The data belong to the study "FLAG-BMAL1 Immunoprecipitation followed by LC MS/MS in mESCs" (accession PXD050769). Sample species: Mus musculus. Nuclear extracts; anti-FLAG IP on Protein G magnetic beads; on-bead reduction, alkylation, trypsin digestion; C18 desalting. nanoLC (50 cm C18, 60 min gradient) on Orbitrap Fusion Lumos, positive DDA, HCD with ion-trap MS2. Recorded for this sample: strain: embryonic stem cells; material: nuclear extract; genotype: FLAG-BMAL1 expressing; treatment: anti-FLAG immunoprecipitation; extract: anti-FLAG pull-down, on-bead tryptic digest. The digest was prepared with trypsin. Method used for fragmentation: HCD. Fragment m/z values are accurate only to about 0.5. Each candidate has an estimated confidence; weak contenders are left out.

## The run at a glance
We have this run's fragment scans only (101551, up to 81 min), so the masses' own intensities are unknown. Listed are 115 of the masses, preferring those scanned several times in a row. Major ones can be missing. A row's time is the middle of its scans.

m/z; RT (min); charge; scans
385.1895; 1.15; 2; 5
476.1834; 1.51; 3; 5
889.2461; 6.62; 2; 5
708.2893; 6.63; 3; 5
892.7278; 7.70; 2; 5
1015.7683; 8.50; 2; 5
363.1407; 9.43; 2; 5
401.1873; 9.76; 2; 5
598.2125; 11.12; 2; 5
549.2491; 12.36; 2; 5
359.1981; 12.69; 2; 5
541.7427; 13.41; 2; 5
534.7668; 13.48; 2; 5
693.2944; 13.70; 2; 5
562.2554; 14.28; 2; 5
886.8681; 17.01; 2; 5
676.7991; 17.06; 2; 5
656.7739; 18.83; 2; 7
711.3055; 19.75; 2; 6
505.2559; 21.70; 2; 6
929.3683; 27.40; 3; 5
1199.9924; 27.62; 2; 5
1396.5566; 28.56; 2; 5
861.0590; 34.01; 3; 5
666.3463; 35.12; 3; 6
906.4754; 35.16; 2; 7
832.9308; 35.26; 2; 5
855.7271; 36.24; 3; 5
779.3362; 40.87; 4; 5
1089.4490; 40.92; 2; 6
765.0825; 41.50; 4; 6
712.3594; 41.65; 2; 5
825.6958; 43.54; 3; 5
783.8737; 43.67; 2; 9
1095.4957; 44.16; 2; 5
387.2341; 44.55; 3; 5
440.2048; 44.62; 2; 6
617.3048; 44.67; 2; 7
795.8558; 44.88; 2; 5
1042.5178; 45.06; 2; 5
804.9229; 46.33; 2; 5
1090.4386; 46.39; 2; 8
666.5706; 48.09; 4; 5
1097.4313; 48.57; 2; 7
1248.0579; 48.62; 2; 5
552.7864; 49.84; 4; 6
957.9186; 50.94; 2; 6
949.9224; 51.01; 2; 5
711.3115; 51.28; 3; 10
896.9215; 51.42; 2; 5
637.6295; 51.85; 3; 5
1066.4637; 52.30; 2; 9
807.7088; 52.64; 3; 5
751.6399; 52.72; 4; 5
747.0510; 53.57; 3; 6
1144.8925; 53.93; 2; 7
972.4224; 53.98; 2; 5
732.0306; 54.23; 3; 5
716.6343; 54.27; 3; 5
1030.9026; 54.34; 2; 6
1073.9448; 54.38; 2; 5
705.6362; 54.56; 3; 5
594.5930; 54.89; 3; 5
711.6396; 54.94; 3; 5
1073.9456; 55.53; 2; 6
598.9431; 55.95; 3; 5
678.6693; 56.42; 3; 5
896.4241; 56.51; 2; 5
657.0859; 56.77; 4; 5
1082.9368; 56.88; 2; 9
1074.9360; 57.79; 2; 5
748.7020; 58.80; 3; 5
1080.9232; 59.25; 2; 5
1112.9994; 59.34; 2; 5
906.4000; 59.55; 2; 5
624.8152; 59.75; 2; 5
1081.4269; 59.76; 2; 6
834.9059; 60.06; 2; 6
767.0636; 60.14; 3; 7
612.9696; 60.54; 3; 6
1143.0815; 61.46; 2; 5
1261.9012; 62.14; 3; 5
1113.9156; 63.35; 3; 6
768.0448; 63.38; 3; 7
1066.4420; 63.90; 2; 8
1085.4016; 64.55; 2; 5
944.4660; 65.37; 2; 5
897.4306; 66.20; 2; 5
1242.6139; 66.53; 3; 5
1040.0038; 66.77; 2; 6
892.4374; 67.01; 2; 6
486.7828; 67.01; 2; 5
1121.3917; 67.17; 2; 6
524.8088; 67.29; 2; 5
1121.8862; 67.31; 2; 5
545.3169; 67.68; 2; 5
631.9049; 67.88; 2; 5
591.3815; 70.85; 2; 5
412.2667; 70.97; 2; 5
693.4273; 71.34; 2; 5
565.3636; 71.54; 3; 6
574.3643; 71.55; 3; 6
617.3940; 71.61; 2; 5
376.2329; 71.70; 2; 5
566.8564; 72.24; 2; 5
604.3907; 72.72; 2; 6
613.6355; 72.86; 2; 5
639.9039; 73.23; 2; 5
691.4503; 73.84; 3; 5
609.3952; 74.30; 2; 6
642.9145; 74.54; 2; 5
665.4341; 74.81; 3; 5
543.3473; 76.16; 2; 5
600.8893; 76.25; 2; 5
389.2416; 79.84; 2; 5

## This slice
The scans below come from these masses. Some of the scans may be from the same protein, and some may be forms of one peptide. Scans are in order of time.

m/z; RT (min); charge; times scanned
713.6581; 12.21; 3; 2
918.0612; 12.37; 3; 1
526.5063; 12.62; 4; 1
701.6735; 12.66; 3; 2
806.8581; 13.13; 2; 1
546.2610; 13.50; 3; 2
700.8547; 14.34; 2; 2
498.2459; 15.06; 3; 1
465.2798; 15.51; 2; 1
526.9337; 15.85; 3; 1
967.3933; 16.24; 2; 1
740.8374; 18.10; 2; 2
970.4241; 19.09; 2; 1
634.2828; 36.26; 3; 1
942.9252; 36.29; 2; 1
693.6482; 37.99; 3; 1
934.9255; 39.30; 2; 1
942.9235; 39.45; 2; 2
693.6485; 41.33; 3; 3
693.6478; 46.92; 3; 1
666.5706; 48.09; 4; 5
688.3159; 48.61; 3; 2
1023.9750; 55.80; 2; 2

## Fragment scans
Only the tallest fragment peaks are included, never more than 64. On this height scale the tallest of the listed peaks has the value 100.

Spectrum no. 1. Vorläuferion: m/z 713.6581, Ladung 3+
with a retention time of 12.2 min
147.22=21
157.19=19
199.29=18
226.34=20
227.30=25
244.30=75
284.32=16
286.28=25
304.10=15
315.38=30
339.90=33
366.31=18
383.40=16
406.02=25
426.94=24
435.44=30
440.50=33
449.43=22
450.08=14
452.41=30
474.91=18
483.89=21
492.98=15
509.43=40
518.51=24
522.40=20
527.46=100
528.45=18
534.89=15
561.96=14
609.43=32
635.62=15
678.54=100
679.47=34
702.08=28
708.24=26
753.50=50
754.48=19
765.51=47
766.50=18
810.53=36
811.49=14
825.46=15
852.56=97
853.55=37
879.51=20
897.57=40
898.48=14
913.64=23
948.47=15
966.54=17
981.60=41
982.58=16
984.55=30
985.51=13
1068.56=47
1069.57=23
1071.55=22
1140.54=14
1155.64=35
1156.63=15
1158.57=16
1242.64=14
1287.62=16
Putative IDs:
#1 ERGPSPEGSSSSESSPEHAPK - almost certain, 99%
Assignments: 147.22: y1+, 244.30: y2+, 286.28: b2+, 315.38: y3+, 339.90: y6++, 383.40: y7++, 406.02: b8++, 426.94: y8++, 440.50: b4+, 449.43: b9++, 452.41: y4+, 483.89: b10-H2O++, 492.98: b10++, 509.43: b5-H2O+, 527.46: b5+, 528.45: b5+ isotope, 534.89: y10++, 635.62: b13-H2O++, 678.54: y6+, 679.47: y6+ isotope, 753.50: b7+, 754.48: b7+ isotope, 765.51: y7+, 766.50: y7+ isotope, 810.53: b8+, 811.49: b8+ isotope, 852.56: y8+, 853.55: y8+ isotope, 879.51: b9-H2O+, 897.57: b9+, 898.48: b9+ isotope, 948.47: b19++, 966.54: b10-H2O+, 981.60: y9+, 982.58: y9+ isotope, 984.55: b10+, 985.51: b10+ isotope, 1068.56: y10+, 1069.57: y10+ isotope, 1071.55: b11+, 1155.64: y11+, 1156.63: y11+ isotope, 1158.57: b12+, 1242.64: y12+, 1287.62: b13+

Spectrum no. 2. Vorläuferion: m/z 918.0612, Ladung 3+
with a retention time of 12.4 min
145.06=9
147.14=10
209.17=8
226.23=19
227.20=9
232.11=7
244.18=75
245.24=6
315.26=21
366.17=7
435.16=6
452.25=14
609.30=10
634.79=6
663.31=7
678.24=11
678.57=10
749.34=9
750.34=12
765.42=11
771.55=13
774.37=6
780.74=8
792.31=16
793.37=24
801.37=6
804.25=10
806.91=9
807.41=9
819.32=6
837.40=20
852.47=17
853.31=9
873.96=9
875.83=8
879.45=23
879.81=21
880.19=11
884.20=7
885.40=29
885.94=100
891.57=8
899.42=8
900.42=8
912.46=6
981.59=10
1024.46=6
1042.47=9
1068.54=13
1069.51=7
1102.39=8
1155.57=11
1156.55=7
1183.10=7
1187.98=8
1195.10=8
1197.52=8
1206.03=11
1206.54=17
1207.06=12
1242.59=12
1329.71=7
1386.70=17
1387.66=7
Putative IDs:
#1 SGSSSKERGPS[Phospho]PEGSSSSESSPEHAPK - about even, 50%
#2 SGSS[Phospho]SKERGPSPEGSSSSESSPEHAPK - less likely, 20%
#3 SGSSS[Phospho]KERGPSPEGSSSSESSPEHAPK - less likely, 20%
Assignments (best match): 145.06: b2+, 147.14: y1+, 226.23: y2-H2O+, 232.11: b3+, 244.18: y2+, 315.26: y3+, 452.25: y4+, 634.79: b13-H3PO4++, 678.24: y6+, 749.34: y15-H2O++, 750.34: b16-H3PO4++, 765.42: y7+, 801.37: b8-H2O+, 806.91: y16++, 819.32: b8+, 852.47: y8+, 853.31: y8+ isotope, 885.40: precursor-H3PO4+++, 981.59: y9+, 1042.47: b11-H3PO4+, 1068.54: y10+, 1069.51: y10+ isotope, 1102.39: b23-H3PO4++, 1155.57: y11+, 1156.55: y11+ isotope, 1206.03: b25-H3PO4++, 1242.59: y12+, 1329.71: y13+, 1386.70: y14+, 1387.66: y14+ isotope

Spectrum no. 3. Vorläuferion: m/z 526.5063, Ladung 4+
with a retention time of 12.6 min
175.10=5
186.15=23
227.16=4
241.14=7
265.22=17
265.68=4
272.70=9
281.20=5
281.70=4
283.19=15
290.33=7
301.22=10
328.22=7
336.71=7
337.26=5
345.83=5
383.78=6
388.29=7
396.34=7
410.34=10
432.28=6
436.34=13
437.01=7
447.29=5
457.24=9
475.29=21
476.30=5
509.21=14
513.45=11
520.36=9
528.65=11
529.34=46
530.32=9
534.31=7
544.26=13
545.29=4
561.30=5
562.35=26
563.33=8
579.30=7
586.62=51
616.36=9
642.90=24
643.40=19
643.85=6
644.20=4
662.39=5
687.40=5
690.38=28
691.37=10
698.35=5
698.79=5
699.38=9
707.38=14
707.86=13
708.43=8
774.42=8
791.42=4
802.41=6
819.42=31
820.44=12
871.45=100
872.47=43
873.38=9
Putative IDs:
#1 SRSGSSQELDGKPSASPQER - almost certain, 99%
Assignments: 175.10: y1+, 227.16: b2-NH3+, 265.22: y4++, 281.70: b6++, 345.83: b7++, 388.29: b4+, 410.34: b8++, 432.28: y3+, 436.34: y8++, 447.29: a5+, 457.24: b5-H2O+, 475.29: b5+, 476.30: b5+ isotope, 529.34: y4+, 530.32: y4+ isotope, 534.31: a6+, 562.35: b6+, 563.33: b6+ isotope, 586.62: y11++, 616.36: y5+, 642.90: y12++, 662.39: a7+, 687.40: y6+, 690.38: b7+, 691.37: b7+ isotope, 707.38: y13++, 774.42: y7+, 791.42: a8+, 802.41: b8-NH3+, 819.42: b8+, 820.44: b8+ isotope, 871.45: y8+, 872.47: y8+ isotope

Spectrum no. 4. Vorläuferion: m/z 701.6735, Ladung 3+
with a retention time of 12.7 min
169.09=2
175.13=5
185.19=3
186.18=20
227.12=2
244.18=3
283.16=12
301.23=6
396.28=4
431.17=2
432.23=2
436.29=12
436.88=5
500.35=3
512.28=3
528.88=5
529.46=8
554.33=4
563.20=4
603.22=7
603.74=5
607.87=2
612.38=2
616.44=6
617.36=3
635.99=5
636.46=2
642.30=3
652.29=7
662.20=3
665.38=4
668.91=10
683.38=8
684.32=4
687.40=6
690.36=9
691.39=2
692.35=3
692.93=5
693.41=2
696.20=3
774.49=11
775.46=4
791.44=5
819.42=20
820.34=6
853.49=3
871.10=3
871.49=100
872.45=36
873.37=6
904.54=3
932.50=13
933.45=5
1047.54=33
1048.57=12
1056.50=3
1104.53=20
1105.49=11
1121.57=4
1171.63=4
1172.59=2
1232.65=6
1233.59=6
Same neutral mass as scan 3, at another charge and at about the same time. Recurring here: scan 3's b7+, b8+, y1+, y5+, y6+, y7+, y8+ and y8++.
Putative IDs:
#1 SRSGSSQELDGKPSASPQER - almost certain, 99%
Assignments: 175.13: y1+, 244.18: b2+, 436.29: y8++, 500.35: y9++, 512.28: y4-NH3+, 528.88: y10++, 616.44: y5+, 617.36: y5+ isotope, 665.38: b13++, 687.40: y6+, 690.36: b7+, 691.39: b7+ isotope, 774.49: y7+, 775.46: y7+ isotope, 791.44: a8+, 819.42: b8+, 820.34: b8+ isotope, 853.49: y8-H2O+, 871.49: y8+, 872.45: y8+ isotope, 904.54: a9+, 932.50: b9+, 933.45: b9+ isotope, 1047.54: b10+, 1048.57: b10+ isotope, 1056.50: y10+, 1104.53: b11+, 1105.49: b11+ isotope, 1171.63: y11+, 1172.59: y11+ isotope, 1232.65: b12+, 1233.59: b12+ isotope

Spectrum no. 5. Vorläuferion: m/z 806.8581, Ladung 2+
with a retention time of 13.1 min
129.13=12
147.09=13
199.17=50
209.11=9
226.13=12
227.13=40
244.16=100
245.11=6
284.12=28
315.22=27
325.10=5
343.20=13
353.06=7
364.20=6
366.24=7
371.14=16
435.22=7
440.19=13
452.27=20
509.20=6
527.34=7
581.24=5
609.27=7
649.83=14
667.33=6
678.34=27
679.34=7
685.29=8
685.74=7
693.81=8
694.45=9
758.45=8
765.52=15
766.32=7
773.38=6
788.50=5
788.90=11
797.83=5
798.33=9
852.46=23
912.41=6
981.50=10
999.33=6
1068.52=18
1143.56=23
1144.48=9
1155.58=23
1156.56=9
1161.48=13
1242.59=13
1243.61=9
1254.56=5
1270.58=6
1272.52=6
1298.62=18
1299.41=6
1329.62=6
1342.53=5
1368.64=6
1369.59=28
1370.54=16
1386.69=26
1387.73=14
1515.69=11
Against scan 1, the neutral mass is about 526.25 Da lighter. Shared peaks include that scan's y4+, y6+, y7+, y8+, y9+, y10+, y11+ and y12+. Moved by the same mass: scan 1's b7+ to 227.13 (b2+ here), b8+ to 284.12 (b3+ here), b9+ to 371.14 (b4+ here).
Putative IDs:
#1 PEGSSSSESSPEHAPK - almost certain, 99%
Assignments: 129.13: y1-H2O+, 147.09: y1+, 199.17: a2+, 209.11: b2-H2O+, 226.13: y2-H2O+, 227.13: b2+, 244.16: y2+, 284.12: b3+, 315.22: y3+, 343.20: a4+, 353.06: b4-H2O+, 371.14: b4+, 435.22: y4-NH3+, 440.19: b5-H2O+, 452.27: y4+, 527.34: b6-H2O+, 581.24: y5+, 649.83: b13++, 678.34: y6+, 679.34: y6+ isotope, 693.81: y14++, 758.45: y15++, 765.52: y7+, 766.32: y7+ isotope, 797.83: precursor-H2O++, 852.46: y8+, 981.50: y9+, 1068.52: y10+, 1143.56: b12-H2O+, 1144.48: b12-H2O+ isotope, 1155.58: y11+, 1156.56: y11+ isotope, 1161.48: b12+, 1242.59: y12+, 1243.61: y12+ isotope, 1270.58: a13+, 1298.62: b13+, 1329.62: y13+, 1368.64: y14-H2O+, 1369.59: b14+, 1370.54: b14+ isotope, 1386.69: y14+, 1387.73: y14+ isotope, 1515.69: y15+

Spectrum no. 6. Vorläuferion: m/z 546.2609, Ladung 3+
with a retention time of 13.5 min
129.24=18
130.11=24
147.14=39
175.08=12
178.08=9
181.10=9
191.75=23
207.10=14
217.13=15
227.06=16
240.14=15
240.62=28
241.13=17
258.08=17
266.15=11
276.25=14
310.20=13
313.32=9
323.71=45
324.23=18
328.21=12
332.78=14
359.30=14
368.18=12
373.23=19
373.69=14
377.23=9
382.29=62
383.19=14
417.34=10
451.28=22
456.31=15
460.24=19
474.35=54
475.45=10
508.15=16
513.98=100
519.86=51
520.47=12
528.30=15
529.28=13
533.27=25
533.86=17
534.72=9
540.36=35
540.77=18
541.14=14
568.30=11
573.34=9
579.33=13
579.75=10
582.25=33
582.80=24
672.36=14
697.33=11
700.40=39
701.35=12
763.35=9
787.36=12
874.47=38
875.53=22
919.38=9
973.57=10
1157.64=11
Putative IDs:
#1 RRS[Phospho]PSVSSPEPTEK - almost certain, 98%
Assignments: 129.24: a1+ or y1-H2O+, 130.11: y1-NH3+, 147.14: y1+, 191.75: b3-H3PO4++, 240.14: b4-H3PO4++, 276.25: y2+, 313.32: b2+, 332.78: b5++, 359.30: y3-H2O+, 377.23: y3+, 382.29: b3-H3PO4+ or b6++, 456.31: y4-H2O+, 474.35: y4+, 475.45: y4+ isotope, 513.98: precursor-H3PO4+++, 533.27: b10-H3PO4++, 540.36: precursor-H2O+++, 573.34: b10-H2O++, 579.33: y11++, 582.25: b10++ or b11-H3PO4++, 672.36: b12-H2O++, 700.40: y6+, 701.35: y6+ isotope, 763.35: b6+, 787.36: y7+, 874.47: y8+, 875.53: y8+ isotope, 973.57: y9+, 1157.64: y11+

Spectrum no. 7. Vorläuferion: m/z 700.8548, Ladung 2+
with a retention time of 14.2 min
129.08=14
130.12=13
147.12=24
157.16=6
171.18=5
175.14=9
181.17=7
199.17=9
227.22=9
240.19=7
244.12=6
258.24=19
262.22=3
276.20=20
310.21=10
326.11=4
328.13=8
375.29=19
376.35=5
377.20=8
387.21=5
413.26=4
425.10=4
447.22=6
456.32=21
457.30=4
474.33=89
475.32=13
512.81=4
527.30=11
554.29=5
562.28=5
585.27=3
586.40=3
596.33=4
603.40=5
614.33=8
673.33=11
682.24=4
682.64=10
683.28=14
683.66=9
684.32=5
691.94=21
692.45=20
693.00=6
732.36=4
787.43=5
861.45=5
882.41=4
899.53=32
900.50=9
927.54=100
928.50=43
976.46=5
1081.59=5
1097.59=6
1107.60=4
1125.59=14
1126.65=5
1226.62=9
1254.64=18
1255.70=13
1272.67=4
Compared with scan 6, the neutral mass is about 236.07 Da lighter. Shared peaks include that scan's y1+, y2+, y3+, y4+ and y7+. Shifted by that mass: scan 6's b6+ to 527.30 (b5+ here).
Putative IDs:
#1 RSPSVSSPEPTEK - almost certain, 99%
Assignments: 129.08: a1+ or y1-H2O+, 147.12: y1+, 227.22: b2-NH3+, 244.12: b2+, 258.24: y2-H2O+, 276.20: y2+, 377.20: y3+, 456.32: y4-H2O+, 474.33: y4+, 475.32: y4+ isotope, 512.81: b10++, 527.30: b5+, 585.27: y5-H2O+, 596.33: b6-H2O+, 603.40: y5+, 614.33: b6+, 683.28: y6-NH3+ or b7-H2O+, 691.94: precursor-H2O++, 787.43: y7+, 899.53: a9+, 927.54: b9+, 928.50: b9+ isotope, 1097.59: a11+, 1107.60: b11-H2O+, 1125.59: b11+, 1126.65: b11+ isotope, 1226.62: y12-H2O+ or a12+, 1254.64: b12+, 1255.70: b12+ isotope

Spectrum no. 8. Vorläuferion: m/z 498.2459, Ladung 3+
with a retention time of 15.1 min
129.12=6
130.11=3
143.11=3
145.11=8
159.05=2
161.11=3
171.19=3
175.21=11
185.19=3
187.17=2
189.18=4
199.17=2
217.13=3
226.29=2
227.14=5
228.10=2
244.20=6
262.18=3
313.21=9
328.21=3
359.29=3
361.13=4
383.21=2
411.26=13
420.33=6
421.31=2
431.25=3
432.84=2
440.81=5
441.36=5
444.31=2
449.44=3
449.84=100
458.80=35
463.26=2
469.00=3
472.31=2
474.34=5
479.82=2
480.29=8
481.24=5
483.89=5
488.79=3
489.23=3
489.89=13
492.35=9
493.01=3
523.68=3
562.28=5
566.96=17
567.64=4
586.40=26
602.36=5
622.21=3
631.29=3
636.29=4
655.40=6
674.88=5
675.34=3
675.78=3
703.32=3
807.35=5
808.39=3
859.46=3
Putative IDs:
#1 SGSESSVEQKN[Deamidated]LAR - almost certain, 98%
Assignments: 145.11: b2+, 175.21: y1+, 359.29: y3+, 361.13: b4+, 474.34: y4+, 479.82: y8++, 492.35: precursor-H2O+++, 566.96: y10++, 602.36: y5+, 859.46: y7+

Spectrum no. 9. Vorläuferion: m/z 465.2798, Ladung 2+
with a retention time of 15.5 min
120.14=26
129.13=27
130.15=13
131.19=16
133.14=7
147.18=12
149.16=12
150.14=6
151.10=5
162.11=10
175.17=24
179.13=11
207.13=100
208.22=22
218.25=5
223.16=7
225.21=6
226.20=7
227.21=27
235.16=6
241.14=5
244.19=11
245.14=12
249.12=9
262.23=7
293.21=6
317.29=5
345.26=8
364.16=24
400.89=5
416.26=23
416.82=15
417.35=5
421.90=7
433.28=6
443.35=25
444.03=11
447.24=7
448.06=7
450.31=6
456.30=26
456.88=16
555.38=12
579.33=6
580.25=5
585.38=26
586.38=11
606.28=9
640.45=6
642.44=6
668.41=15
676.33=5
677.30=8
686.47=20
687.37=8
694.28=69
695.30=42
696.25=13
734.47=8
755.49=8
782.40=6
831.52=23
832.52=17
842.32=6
Putative IDs:
#1 SRTPLISR - almost certain, 98%
Assignments: 175.17: y1+, 226.20: b2-H2O+, 227.21: b2-NH3+, 244.19: b2+, 245.14: y2-NH3+, 262.23: y2+, 293.21: y5++, 317.29: a3+, 345.26: b3+, 421.90: y7++, 456.30: precursor-H2O++, 555.38: b5+, 585.38: y5+, 586.38: y5+ isotope, 640.45: a6+, 668.41: b6+, 686.47: y6+, 687.37: y6+ isotope, 755.49: b7+

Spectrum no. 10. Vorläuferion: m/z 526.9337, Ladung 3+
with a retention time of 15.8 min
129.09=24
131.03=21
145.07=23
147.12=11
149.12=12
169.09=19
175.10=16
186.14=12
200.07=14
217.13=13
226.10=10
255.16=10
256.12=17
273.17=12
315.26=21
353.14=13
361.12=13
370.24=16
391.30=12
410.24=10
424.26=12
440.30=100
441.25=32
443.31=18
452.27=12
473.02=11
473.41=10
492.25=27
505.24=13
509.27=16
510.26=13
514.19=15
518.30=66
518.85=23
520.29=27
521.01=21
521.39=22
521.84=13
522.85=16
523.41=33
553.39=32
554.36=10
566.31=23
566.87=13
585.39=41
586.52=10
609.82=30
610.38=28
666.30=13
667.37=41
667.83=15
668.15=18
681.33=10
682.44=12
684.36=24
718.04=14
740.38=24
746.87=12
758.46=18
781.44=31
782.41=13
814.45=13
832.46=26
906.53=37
Putative IDs:
#1 SGTDSSPEHKIPAPR - almost certain, 99%
Assignments: 145.07: b2+, 175.10: y1+, 255.16: y2-NH3+, 361.12: b4+, 440.30: y4+, 441.25: y4+ isotope, 522.85: y9++, 553.39: y5+, 554.36: y5+ isotope, 566.31: y10++, 609.82: y11++, 667.37: y12++, 681.33: y6+, 718.04: y13++

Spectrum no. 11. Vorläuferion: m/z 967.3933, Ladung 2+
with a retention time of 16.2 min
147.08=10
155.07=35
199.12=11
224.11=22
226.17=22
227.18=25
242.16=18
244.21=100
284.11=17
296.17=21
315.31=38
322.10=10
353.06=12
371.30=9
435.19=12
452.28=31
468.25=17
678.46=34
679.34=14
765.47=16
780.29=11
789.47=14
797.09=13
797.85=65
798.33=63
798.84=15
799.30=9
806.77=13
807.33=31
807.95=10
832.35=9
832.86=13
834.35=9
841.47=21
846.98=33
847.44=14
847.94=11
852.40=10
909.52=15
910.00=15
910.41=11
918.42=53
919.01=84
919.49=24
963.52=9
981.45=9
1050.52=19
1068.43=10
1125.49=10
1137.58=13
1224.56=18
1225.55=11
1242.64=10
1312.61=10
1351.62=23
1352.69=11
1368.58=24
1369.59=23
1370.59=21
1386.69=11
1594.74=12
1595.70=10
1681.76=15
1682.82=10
Putative IDs:
#1 GPSPEGS[Phospho]SSSESSPEHAPK - about even, 40%
#2 GPS[Phospho]PEGSSSSESSPEHAPK - less likely, 20%
#3 GPSPEGSSS[Phospho]SESSPEHAPK - less likely, 15%
#4 GPSPEGSS[Phospho]SSESSPEHAPK - less likely, 10%
Assignments (best match): 147.08: y1+, 155.07: b2+, 224.11: b3-H2O+, 226.17: y2-H2O+, 227.18: y2-NH3+, 242.16: b3+, 244.21: y2+, 315.31: y3+, 435.19: y4-NH3+, 452.28: y4+, 468.25: b5+, 678.46: y6+, 679.34: y6+ isotope, 765.47: y7+, 789.47: y15-H2O++, 797.09: b17-H3PO4++, 797.85: y16-H3PO4++, 798.33: y15++, 834.35: y8-H2O+, 841.47: y17-H3PO4++, 846.98: y16++, 852.40: y8+, 918.42: precursor-H3PO4++, 963.52: y9-H2O+, 981.45: y9+, 1050.52: y10-H2O+, 1068.43: y10+, 1137.58: y11-H2O+, 1224.56: y12-H2O+, 1242.64: y12+, 1368.58: y14-H3PO4+, 1369.59: y14-H3PO4+ isotope, 1594.74: y16-H3PO4+, 1595.70: y15+, 1681.76: y17-H3PO4+, 1682.82: y17-H3PO4+ isotope

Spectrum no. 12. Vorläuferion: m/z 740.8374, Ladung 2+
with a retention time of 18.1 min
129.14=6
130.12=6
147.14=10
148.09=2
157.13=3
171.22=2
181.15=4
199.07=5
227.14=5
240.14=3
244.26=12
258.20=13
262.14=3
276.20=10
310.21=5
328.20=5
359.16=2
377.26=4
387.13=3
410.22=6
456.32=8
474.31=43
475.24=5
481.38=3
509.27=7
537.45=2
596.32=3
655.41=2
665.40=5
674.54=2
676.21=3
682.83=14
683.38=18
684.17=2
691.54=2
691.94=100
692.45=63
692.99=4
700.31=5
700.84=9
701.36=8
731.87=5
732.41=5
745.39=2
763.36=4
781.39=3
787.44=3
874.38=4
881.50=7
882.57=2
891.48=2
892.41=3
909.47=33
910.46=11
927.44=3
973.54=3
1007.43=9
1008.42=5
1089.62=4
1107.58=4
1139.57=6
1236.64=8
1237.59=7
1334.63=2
Compared with scan 7, this peptide measures about 79.97 Da heavier. Recurring here: scan 7's b2+, y1+, y2+, y3+, y4+ and y7+. Shifted by that mass: that scan's b9+ to 1007.43, b12+ to 1334.63.
Putative IDs:
#1 RSPS[Phospho]VSSPEPTEK - highly likely, 95%
Assignments: 130.12: y1-NH3+, 147.14: y1+, 227.14: b2-NH3+, 244.26: b2+, 258.20: y2-H2O+, 276.20: y2+, 359.16: y3-H2O+, 377.26: y3+, 410.22: b4-H3PO4+, 456.32: y4-H2O+, 474.31: y4+, 475.24: y4+ isotope, 509.27: b5-H3PO4+, 596.32: b6-H3PO4+, 683.38: b7-H3PO4+ or y6-NH3+, 691.94: precursor-H3PO4++, 700.31: y6+, 731.87: precursor-H2O++, 763.36: b7-H2O+, 781.39: b7+, 787.44: y7+, 874.38: y8+, 909.47: b9-H3PO4+, 910.46: b9-H3PO4+ isotope, 973.54: y9+, 1007.43: b9+, 1008.42: b9+ isotope, 1107.58: b11-H3PO4+, 1139.57: y11-H3PO4+, 1236.64: b12-H3PO4+, 1334.63: b12+

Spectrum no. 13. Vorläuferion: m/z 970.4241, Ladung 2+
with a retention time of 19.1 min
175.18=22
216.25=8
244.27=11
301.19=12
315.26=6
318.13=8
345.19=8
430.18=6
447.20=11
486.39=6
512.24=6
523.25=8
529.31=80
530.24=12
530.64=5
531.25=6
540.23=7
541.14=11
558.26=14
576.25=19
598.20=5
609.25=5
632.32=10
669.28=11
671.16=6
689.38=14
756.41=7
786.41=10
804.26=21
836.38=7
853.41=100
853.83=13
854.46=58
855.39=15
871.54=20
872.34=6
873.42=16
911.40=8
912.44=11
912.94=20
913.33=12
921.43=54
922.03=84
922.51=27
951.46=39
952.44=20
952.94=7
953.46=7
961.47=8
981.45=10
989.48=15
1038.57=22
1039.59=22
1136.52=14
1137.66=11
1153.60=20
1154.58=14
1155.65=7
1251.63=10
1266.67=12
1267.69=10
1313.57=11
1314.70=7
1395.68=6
Putative IDs:
#1 SGSSQELDGKPSAS[Phospho]PQER - highly likely, 95%
Assignments: 175.18: y1+, 301.19: b4-H2O+, 430.18: b5-NH3+, 447.20: b5+, 512.24: y4-NH3+, 529.31: y4+, 530.24: y4+ isotope, 540.23: y9++, 558.26: b6-H2O+, 576.25: b6+, 598.20: y5-H3PO4+, 669.28: y6-H3PO4+, 689.38: b7+, 756.41: y7-H3PO4+, 786.41: b8-H2O+, 804.26: b8+, 836.38: y7-H2O+, 853.41: y8-H3PO4+, 921.43: precursor-H3PO4++, 951.46: y8+, 952.44: y8+ isotope, 981.45: y9-H3PO4+, 989.48: b10+, 1038.57: y10-H3PO4+, 1136.52: y10+, 1137.66: y10+ isotope, 1153.60: y11-H3PO4+, 1154.58: y11-H3PO4+ isotope, 1251.63: y11+, 1266.67: y12-H3PO4+, 1267.69: y12-H3PO4+ isotope, 1313.57: b14-H3PO4+, 1314.70: b14-H3PO4+ isotope, 1395.68: y13-H3PO4+

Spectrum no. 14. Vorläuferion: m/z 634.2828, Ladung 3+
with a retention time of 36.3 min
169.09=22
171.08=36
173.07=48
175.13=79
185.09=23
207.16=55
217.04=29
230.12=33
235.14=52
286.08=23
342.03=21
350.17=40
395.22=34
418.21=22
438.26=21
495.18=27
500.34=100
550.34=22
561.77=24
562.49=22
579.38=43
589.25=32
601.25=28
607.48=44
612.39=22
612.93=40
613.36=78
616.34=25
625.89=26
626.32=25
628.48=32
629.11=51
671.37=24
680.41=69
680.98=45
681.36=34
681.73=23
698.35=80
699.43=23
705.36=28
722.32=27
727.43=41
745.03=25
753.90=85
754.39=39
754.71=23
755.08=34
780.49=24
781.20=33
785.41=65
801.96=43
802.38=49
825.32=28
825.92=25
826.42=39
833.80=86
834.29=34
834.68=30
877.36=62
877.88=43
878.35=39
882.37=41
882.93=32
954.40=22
Putative IDs:
#1 M[Oxidation]SC[Carbamidomethyl]FSRPSM[Oxidation]SPTPLDR - almost certain, 99%
Assignments: 175.13: y1+, 207.16: a2+, 217.04: b2-H2O+, 235.14: b2+, 395.22: b3+, 500.34: y4+, 601.25: y5+ or a5+, 628.48: precursor-H2O+++, 671.37: y12-H2O++, 680.41: y12++, 698.35: y6+, 699.43: y6+ isotope, 745.03: y13-H2O++, 753.90: y13++, 785.41: y7+, 833.80: y14++, 877.36: y15++, 882.37: b7+

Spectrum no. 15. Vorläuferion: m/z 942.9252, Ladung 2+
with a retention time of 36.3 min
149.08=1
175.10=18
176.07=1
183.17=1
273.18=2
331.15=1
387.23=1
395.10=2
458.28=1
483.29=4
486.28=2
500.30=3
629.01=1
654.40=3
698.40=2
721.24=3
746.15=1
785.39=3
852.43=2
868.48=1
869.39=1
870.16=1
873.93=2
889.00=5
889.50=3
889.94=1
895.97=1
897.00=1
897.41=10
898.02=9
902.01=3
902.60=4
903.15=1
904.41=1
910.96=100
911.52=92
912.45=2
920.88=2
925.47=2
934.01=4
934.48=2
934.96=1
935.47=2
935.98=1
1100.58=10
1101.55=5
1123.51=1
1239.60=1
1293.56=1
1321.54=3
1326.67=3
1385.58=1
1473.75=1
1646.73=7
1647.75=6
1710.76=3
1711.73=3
Compared with scan 14, the neutral mass is about 15.99 Da lighter. Recurring here: scan 14's b3+, y1+, y4+ and y6+.
Putative IDs:
#1 M[Oxidation]SC[Carbamidomethyl]FSRPSMSPTPLDR - almost certain, 99%
Assignments: 175.10: y1+, 395.10: b3+, 483.29: y4-NH3+, 500.30: y4+, 698.40: y6+, 934.01: precursor-H2O++, 1100.58: y10+, 1101.55: y10+ isotope, 1326.67: y12-NH3+, 1385.58: b12+, 1710.76: b15+, 1711.73: b15+ isotope

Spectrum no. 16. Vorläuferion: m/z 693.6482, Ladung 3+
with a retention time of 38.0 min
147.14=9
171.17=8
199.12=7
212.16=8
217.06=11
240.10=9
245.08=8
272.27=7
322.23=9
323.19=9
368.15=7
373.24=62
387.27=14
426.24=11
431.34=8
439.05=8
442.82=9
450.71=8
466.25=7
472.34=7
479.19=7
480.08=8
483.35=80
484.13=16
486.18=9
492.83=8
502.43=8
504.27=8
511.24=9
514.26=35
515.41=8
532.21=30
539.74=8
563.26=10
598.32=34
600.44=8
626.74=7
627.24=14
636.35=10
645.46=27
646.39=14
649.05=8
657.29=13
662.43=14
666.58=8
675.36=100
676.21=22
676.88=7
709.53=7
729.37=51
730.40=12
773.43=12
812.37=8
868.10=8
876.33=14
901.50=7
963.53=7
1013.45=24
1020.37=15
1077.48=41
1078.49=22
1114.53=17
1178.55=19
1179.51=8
Putative IDs:
#1 TPM[Oxidation]SVLQQTGGSM[Oxidation]MDGPGPR - highly likely, 95%
#2 TPM[Oxidation]SVLQQTGGSMM[Oxidation]DGPGPR - less likely, 5%
Assignments (best match): 171.17: a2+, 199.12: b2+, 272.27: y2+, 387.27: b7++, 426.24: y4+, 466.25: y5-NH3+, 483.35: y5+, 504.27: a5+, 514.26: b5-H2O+, 515.41: b5-H2O+ isotope, 532.21: b5+, 598.32: y6+, 645.46: b6+ or y13-NH3++, 675.36: b13++, 729.37: y7+, 730.40: y7+ isotope, 773.43: b7+, 876.33: y8+, 901.50: b8+, 963.53: y9+, 1020.37: y10+, 1077.48: y11+, 1078.49: y11+ isotope, 1178.55: y12+, 1179.51: y12+ isotope

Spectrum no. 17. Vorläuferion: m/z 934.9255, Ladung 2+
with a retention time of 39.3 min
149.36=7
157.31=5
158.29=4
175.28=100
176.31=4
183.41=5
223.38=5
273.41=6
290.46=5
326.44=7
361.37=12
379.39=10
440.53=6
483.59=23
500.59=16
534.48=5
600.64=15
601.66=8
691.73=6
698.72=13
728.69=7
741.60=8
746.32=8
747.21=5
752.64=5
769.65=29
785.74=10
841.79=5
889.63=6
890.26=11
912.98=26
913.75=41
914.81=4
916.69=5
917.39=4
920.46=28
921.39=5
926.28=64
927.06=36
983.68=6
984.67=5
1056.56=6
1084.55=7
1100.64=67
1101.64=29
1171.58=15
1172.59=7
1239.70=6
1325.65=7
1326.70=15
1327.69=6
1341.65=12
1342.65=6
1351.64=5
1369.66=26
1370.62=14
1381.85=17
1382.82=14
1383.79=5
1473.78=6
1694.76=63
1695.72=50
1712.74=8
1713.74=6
Compared with scan 15, this peptide measures about 16.00 Da lighter. Recurring here: that scan's y1+, y4+, y6+ and y10+. Moved by the same mass: scan 15's b3+ to 379.39, b12+ to 1369.66, b15+ to 1694.76.
Putative IDs:
#1 MSC[Carbamidomethyl]FSRPSMSPTPLDR - almost certain, 99%
Assignments: 157.31: y1-H2O+, 175.28: y1+, 273.41: y2-NH3+, 290.46: y2+, 361.37: b3-H2O+, 379.39: b3+, 483.59: y4-NH3+, 500.59: y4+, 698.72: y6+, 741.60: a6+, 746.32: y13++, 769.65: b6+, 785.74: y7+, 916.69: y8+, 926.28: precursor-H2O++, 1056.56: a9+, 1084.55: b9+, 1100.64: y10+, 1101.64: y10+ isotope, 1171.58: b10+, 1172.59: b10+ isotope, 1239.70: y11-NH3+, 1326.70: y12-NH3+, 1327.69: y12-NH3+ isotope, 1341.65: a12+, 1351.64: b12-H2O+, 1369.66: b12+, 1370.62: b12+ isotope, 1473.78: y13-NH3+, 1694.76: b15+, 1695.72: b15+ isotope

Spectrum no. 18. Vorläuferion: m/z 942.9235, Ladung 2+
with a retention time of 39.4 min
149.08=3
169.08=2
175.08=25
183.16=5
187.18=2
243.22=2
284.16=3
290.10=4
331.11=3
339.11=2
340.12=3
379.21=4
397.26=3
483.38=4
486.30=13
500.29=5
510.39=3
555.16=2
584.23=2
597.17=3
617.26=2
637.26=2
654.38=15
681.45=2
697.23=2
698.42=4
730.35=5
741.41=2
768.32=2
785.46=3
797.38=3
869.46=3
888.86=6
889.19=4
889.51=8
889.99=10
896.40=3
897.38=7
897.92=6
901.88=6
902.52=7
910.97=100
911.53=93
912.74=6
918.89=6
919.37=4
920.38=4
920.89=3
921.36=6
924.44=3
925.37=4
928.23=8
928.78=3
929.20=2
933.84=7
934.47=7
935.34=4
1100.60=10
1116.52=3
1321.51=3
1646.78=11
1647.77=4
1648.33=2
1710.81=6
Same precursor as scan 15, but 3 min later. A modification may sit on another residue here, which would move the fragments between the two sites. The peaks in common include scan 15's b15+, y1+, y4+ and y6+.
Putative IDs:
#1 MSC[Carbamidomethyl]FSRPSM[Oxidation]SPTPLDR - highly likely, 85%
#2 M[Oxidation]SC[Carbamidomethyl]FSRPSMSPTPLDR - less likely, 15%
Assignments (best match): 175.08: y1+, 290.10: y2+, 379.21: b3+, 483.38: y4-NH3+, 500.29: y4+, 510.39: y9++, 681.45: y6-NH3+, 698.42: y6+, 741.41: a6+, 785.46: y7+, 1100.60: b9+, 1116.52: y10+, 1710.81: b15+

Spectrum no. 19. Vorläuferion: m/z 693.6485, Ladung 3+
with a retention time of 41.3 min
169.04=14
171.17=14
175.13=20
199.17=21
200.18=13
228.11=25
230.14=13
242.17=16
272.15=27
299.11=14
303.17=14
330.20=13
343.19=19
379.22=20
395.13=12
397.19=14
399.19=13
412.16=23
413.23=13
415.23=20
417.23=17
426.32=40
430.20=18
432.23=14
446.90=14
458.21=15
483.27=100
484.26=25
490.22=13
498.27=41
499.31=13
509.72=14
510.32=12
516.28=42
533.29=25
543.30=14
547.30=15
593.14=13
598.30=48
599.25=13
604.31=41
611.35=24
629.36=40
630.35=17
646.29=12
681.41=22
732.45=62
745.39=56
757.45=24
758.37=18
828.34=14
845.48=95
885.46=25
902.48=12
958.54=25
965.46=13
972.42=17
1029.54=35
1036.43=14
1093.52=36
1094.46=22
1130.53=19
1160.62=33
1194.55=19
Same precursor as scan 16, but 3 min later. A modification may sit on another residue here, which would move the fragments between the two sites. Shared peaks include scan 16's b2+, y2+, y4+, y5+ and y6+.
Putative IDs:
#1 TPMSVLQQTGGSM[Oxidation]M[Oxidation]DGPGPR - almost certain, 99%
Assignments: 171.17: a2+, 175.13: y1+, 199.17: b2+, 242.17: y5++, 272.15: y2+, 330.20: b3+, 399.19: b4-H2O+, 417.23: b4+, 426.32: y4+, 446.90: y8++, 483.27: y5+, 484.26: y5+ isotope, 490.22: y9++, 498.27: b5-H2O+, 499.31: b5-H2O+ isotope, 516.28: b5+, 547.30: y11++, 598.30: y6+, 599.25: y6+ isotope, 611.35: b6-H2O+, 629.36: b6+, 630.35: b6+ isotope, 732.45: b14-H2O++, 745.39: y7+, 757.45: b7+, 885.46: b8+, 958.54: a9+, 1036.43: y10+, 1093.52: y11+, 1094.46: y11+ isotope, 1194.55: y12+

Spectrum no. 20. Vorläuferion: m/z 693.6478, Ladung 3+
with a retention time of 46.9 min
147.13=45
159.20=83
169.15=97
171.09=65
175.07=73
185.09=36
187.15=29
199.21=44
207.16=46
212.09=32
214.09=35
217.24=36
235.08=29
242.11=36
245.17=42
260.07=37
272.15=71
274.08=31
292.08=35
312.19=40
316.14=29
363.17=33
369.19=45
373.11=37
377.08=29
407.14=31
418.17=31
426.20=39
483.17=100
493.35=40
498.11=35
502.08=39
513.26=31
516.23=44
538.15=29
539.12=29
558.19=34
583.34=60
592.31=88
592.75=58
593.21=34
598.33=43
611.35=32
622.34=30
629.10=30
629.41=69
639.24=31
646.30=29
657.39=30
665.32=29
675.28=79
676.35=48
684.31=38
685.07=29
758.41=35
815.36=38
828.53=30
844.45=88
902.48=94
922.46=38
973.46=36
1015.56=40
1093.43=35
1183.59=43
Same precursor as scan 16, but 9 min later. A modification may sit on another residue here, which would move the fragments between the two sites. The peaks in common include scan 16's y2+, y4+, y5+ and y6+.
Putative IDs:
#1 TPMSVLQQTGGSM[Oxidation]M[Oxidation]DGPGPR - almost certain, 99%
Assignments: 171.09: a2+, 175.07: y1+, 272.15: y2+, 426.20: y4+, 483.17: y5+, 516.23: b5+, 538.15: y11-H2O++, 598.33: y6+, 611.35: b6-H2O+, 629.41: b6+, 1093.43: y11+

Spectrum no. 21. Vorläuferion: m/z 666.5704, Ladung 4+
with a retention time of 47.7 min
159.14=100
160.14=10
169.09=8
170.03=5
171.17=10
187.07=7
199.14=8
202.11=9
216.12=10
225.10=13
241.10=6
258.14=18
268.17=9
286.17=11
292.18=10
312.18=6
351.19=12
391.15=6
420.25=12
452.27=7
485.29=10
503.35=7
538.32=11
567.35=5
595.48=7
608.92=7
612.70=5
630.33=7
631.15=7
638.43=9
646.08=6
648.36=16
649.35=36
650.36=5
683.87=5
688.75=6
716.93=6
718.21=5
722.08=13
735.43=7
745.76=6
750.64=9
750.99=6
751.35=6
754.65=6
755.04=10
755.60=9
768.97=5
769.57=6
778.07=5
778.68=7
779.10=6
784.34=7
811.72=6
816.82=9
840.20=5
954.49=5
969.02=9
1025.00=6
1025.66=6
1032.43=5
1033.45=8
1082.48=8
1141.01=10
Putative IDs:
#1 SPGMLEPLGSARTPMSVLQQTGGSMM - about even, 55%
#2 something unlisted - about even, 45%
Assignments: 485.29: b10++, 649.35: b13++, 1025.00: y20++, 1033.45: y10-H2O+, 1082.48: b21-H2O++

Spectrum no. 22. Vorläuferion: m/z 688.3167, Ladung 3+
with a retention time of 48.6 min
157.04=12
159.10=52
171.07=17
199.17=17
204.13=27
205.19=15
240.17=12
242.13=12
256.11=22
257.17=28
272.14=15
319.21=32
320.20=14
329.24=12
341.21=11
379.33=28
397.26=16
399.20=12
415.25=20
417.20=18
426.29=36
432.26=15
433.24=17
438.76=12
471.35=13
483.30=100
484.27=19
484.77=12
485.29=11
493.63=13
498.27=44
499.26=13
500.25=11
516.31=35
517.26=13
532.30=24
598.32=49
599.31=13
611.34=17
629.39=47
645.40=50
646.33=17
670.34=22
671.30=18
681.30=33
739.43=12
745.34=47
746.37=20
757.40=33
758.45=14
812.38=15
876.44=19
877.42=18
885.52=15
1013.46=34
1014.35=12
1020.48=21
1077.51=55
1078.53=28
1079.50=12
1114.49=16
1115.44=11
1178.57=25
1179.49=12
Relative to scan 20, the neutral mass is about 15.99 Da lighter. Shared peaks include scan 20's b5+, b6+, y2+, y4+, y5+ and y6+. Shifted by that mass: scan 20's y11+ to 1077.51.
Putative IDs:
#1 TPMSVLQQTGGSMM[Oxidation]DGPGPR - highly likely, 95%
Assignments: 171.07: a2+, 199.17: b2+, 242.13: y5++, 272.14: y2+, 329.24: y3+, 399.20: b4-H2O+, 417.20: b4+, 426.29: y4+, 438.76: y8++, 483.30: y5+, 484.27: y5+ isotope, 498.27: b5-H2O+, 499.26: b5-H2O+ isotope, 516.31: b5+, 517.26: b5+ isotope, 598.32: y6+, 599.31: y6+ isotope, 611.34: b6-H2O+, 629.39: b6+, 739.43: b7-H2O+, 745.34: y7+, 746.37: y7+ isotope, 757.40: b7+, 758.45: b7+ isotope, 876.44: y8+, 885.52: b8+, 1020.48: y10+, 1077.51: y11+, 1078.53: y11+ isotope, 1178.57: y12+, 1179.49: y12+ isotope

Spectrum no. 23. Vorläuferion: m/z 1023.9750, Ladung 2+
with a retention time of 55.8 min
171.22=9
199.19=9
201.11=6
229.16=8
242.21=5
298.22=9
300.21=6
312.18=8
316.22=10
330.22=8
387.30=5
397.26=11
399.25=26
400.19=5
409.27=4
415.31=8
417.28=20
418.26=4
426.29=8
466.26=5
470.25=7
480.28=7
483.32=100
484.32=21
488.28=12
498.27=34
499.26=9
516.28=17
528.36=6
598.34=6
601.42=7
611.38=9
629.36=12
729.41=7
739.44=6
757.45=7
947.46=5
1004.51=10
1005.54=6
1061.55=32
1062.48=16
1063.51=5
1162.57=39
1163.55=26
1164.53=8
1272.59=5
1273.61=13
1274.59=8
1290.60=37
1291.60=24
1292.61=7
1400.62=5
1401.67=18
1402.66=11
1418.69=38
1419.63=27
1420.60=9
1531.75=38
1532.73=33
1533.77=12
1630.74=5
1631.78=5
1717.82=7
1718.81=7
Compared with scan 22, this peptide measures about 15.99 Da lighter. The peaks in common include scan 22's b2+, b4+, b5+, b6+, b7+, y4+, y5+ and y6+. Shifted by that mass: that scan's y10+ to 1004.51, y11+ to 1061.55, y12+ to 1162.57.
Putative IDs:
#1 TPMSVLQQTGGSMMDGPGPR - almost certain, 99%
Assignments: 171.22: a2+, 199.19: b2+, 330.22: b3+, 399.25: b4-H2O+, 409.27: y4-NH3+, 417.28: b4+, 418.26: b4+ isotope, 426.29: y4+, 466.26: y5-NH3+, 483.32: y5+, 484.32: y5+ isotope, 488.28: a5+, 498.27: b5-H2O+, 499.26: b5-H2O+ isotope, 516.28: b5+, 598.34: y6+, 601.42: a6+, 611.38: b6-H2O+, 629.36: b6+, 739.44: b7-H2O+, 757.45: b7+, 947.46: y9+, 1004.51: y10+, 1005.54: y10+ isotope, 1061.55: y11+, 1062.48: y11+ isotope, 1162.57: y12+, 1163.55: y12+ isotope, 1272.59: y13-H2O+, 1273.61: y13-NH3+, 1274.59: y13-NH3+ isotope, 1290.60: y13+, 1291.60: y13+ isotope, 1400.62: y14-H2O+, 1401.67: y14-NH3+, 1402.66: y14-NH3+ isotope, 1418.69: y14+, 1419.63: y14+ isotope, 1531.75: y15+, 1532.73: y15+ isotope, 1630.74: y16+, 1631.78: y16+ isotope, 1717.82: y17+, 1718.81: b17+

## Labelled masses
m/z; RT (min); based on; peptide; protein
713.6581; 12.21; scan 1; ERGPSPEGSSSSESSPEHAPK; Srrm2
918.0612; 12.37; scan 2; SGSSSKERGPS[Phospho]PEGSSSSESSPEHAPK (site uncertain); Srrm2
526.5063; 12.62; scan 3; SRSGSSQELDGKPSASPQER; Srrm2
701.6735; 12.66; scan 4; SRSGSSQELDGKPSASPQER; Srrm2
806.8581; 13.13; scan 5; PEGSSSSESSPEHAPK; Srrm2
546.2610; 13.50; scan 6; RRS[Phospho]PSVSSPEPTEK; Srrm2
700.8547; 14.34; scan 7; RSPSVSSPEPTEK; Srrm2
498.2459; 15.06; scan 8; SGSESSVEQKN[Deamidated]LAR; Srrm2
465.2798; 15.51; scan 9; SRTPLISR; Srrm2
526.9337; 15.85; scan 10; SGTDSSPEHKIPAPR; Srrm2
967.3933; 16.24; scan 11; GPSPEGS[Phospho]SSSESSPEHAPK (site uncertain); Srrm2
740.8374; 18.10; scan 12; RSPS[Phospho]VSSPEPTEK; Srrm2
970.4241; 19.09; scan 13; SGSSQELDGKPSAS[Phospho]PQER; Srrm2
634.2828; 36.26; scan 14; M[Oxidation]SC[Carbamidomethyl]FSRPSM[Oxidation]SPTPLDR; Srrm2
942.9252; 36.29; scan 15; M[Oxidation]SC[Carbamidomethyl]FSRPSMSPTPLDR; Srrm2
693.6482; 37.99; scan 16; TPM[Oxidation]SVLQQTGGSM[Oxidation]MDGPGPR (site uncertain); Srrm2
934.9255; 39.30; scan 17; MSC[Carbamidomethyl]FSRPSMSPTPLDR; Srrm2
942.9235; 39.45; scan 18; MSC[Carbamidomethyl]FSRPSM[Oxidation]SPTPLDR (site uncertain); Srrm2
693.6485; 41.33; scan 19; TPMSVLQQTGGSM[Oxidation]M[Oxidation]DGPGPR; Srrm2
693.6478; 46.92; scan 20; TPMSVLQQTGGSM[Oxidation]M[Oxidation]DGPGPR; Srrm2
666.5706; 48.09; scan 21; SPGMLEPLGSARTPMSVLQQTGGSMM (uncertain); Srrm2, if the peptide is right
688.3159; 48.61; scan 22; TPMSVLQQTGGSMM[Oxidation]DGPGPR; Srrm2
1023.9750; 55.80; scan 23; TPMSVLQQTGGSMMDGPGPR; Srrm2

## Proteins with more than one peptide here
- Scans 1, 2, 3, 4, 5, 6, 7, 8, 9, 10, 11, 12, 13, 14, 15, 16, 17, 18, 19, 20, 22 and 23: 13 peptides of Serine/arginine repetitive matrix protein 2 (Srrm2, Q8BTI8). These scans cover residues 1473-1486, 1493-1512, 1572-1586, 1594-1620, 1681-1694, 1834-1841, 2066-2081 and 2096-2115 of its 2703 residues. Scan 21 may belong here too.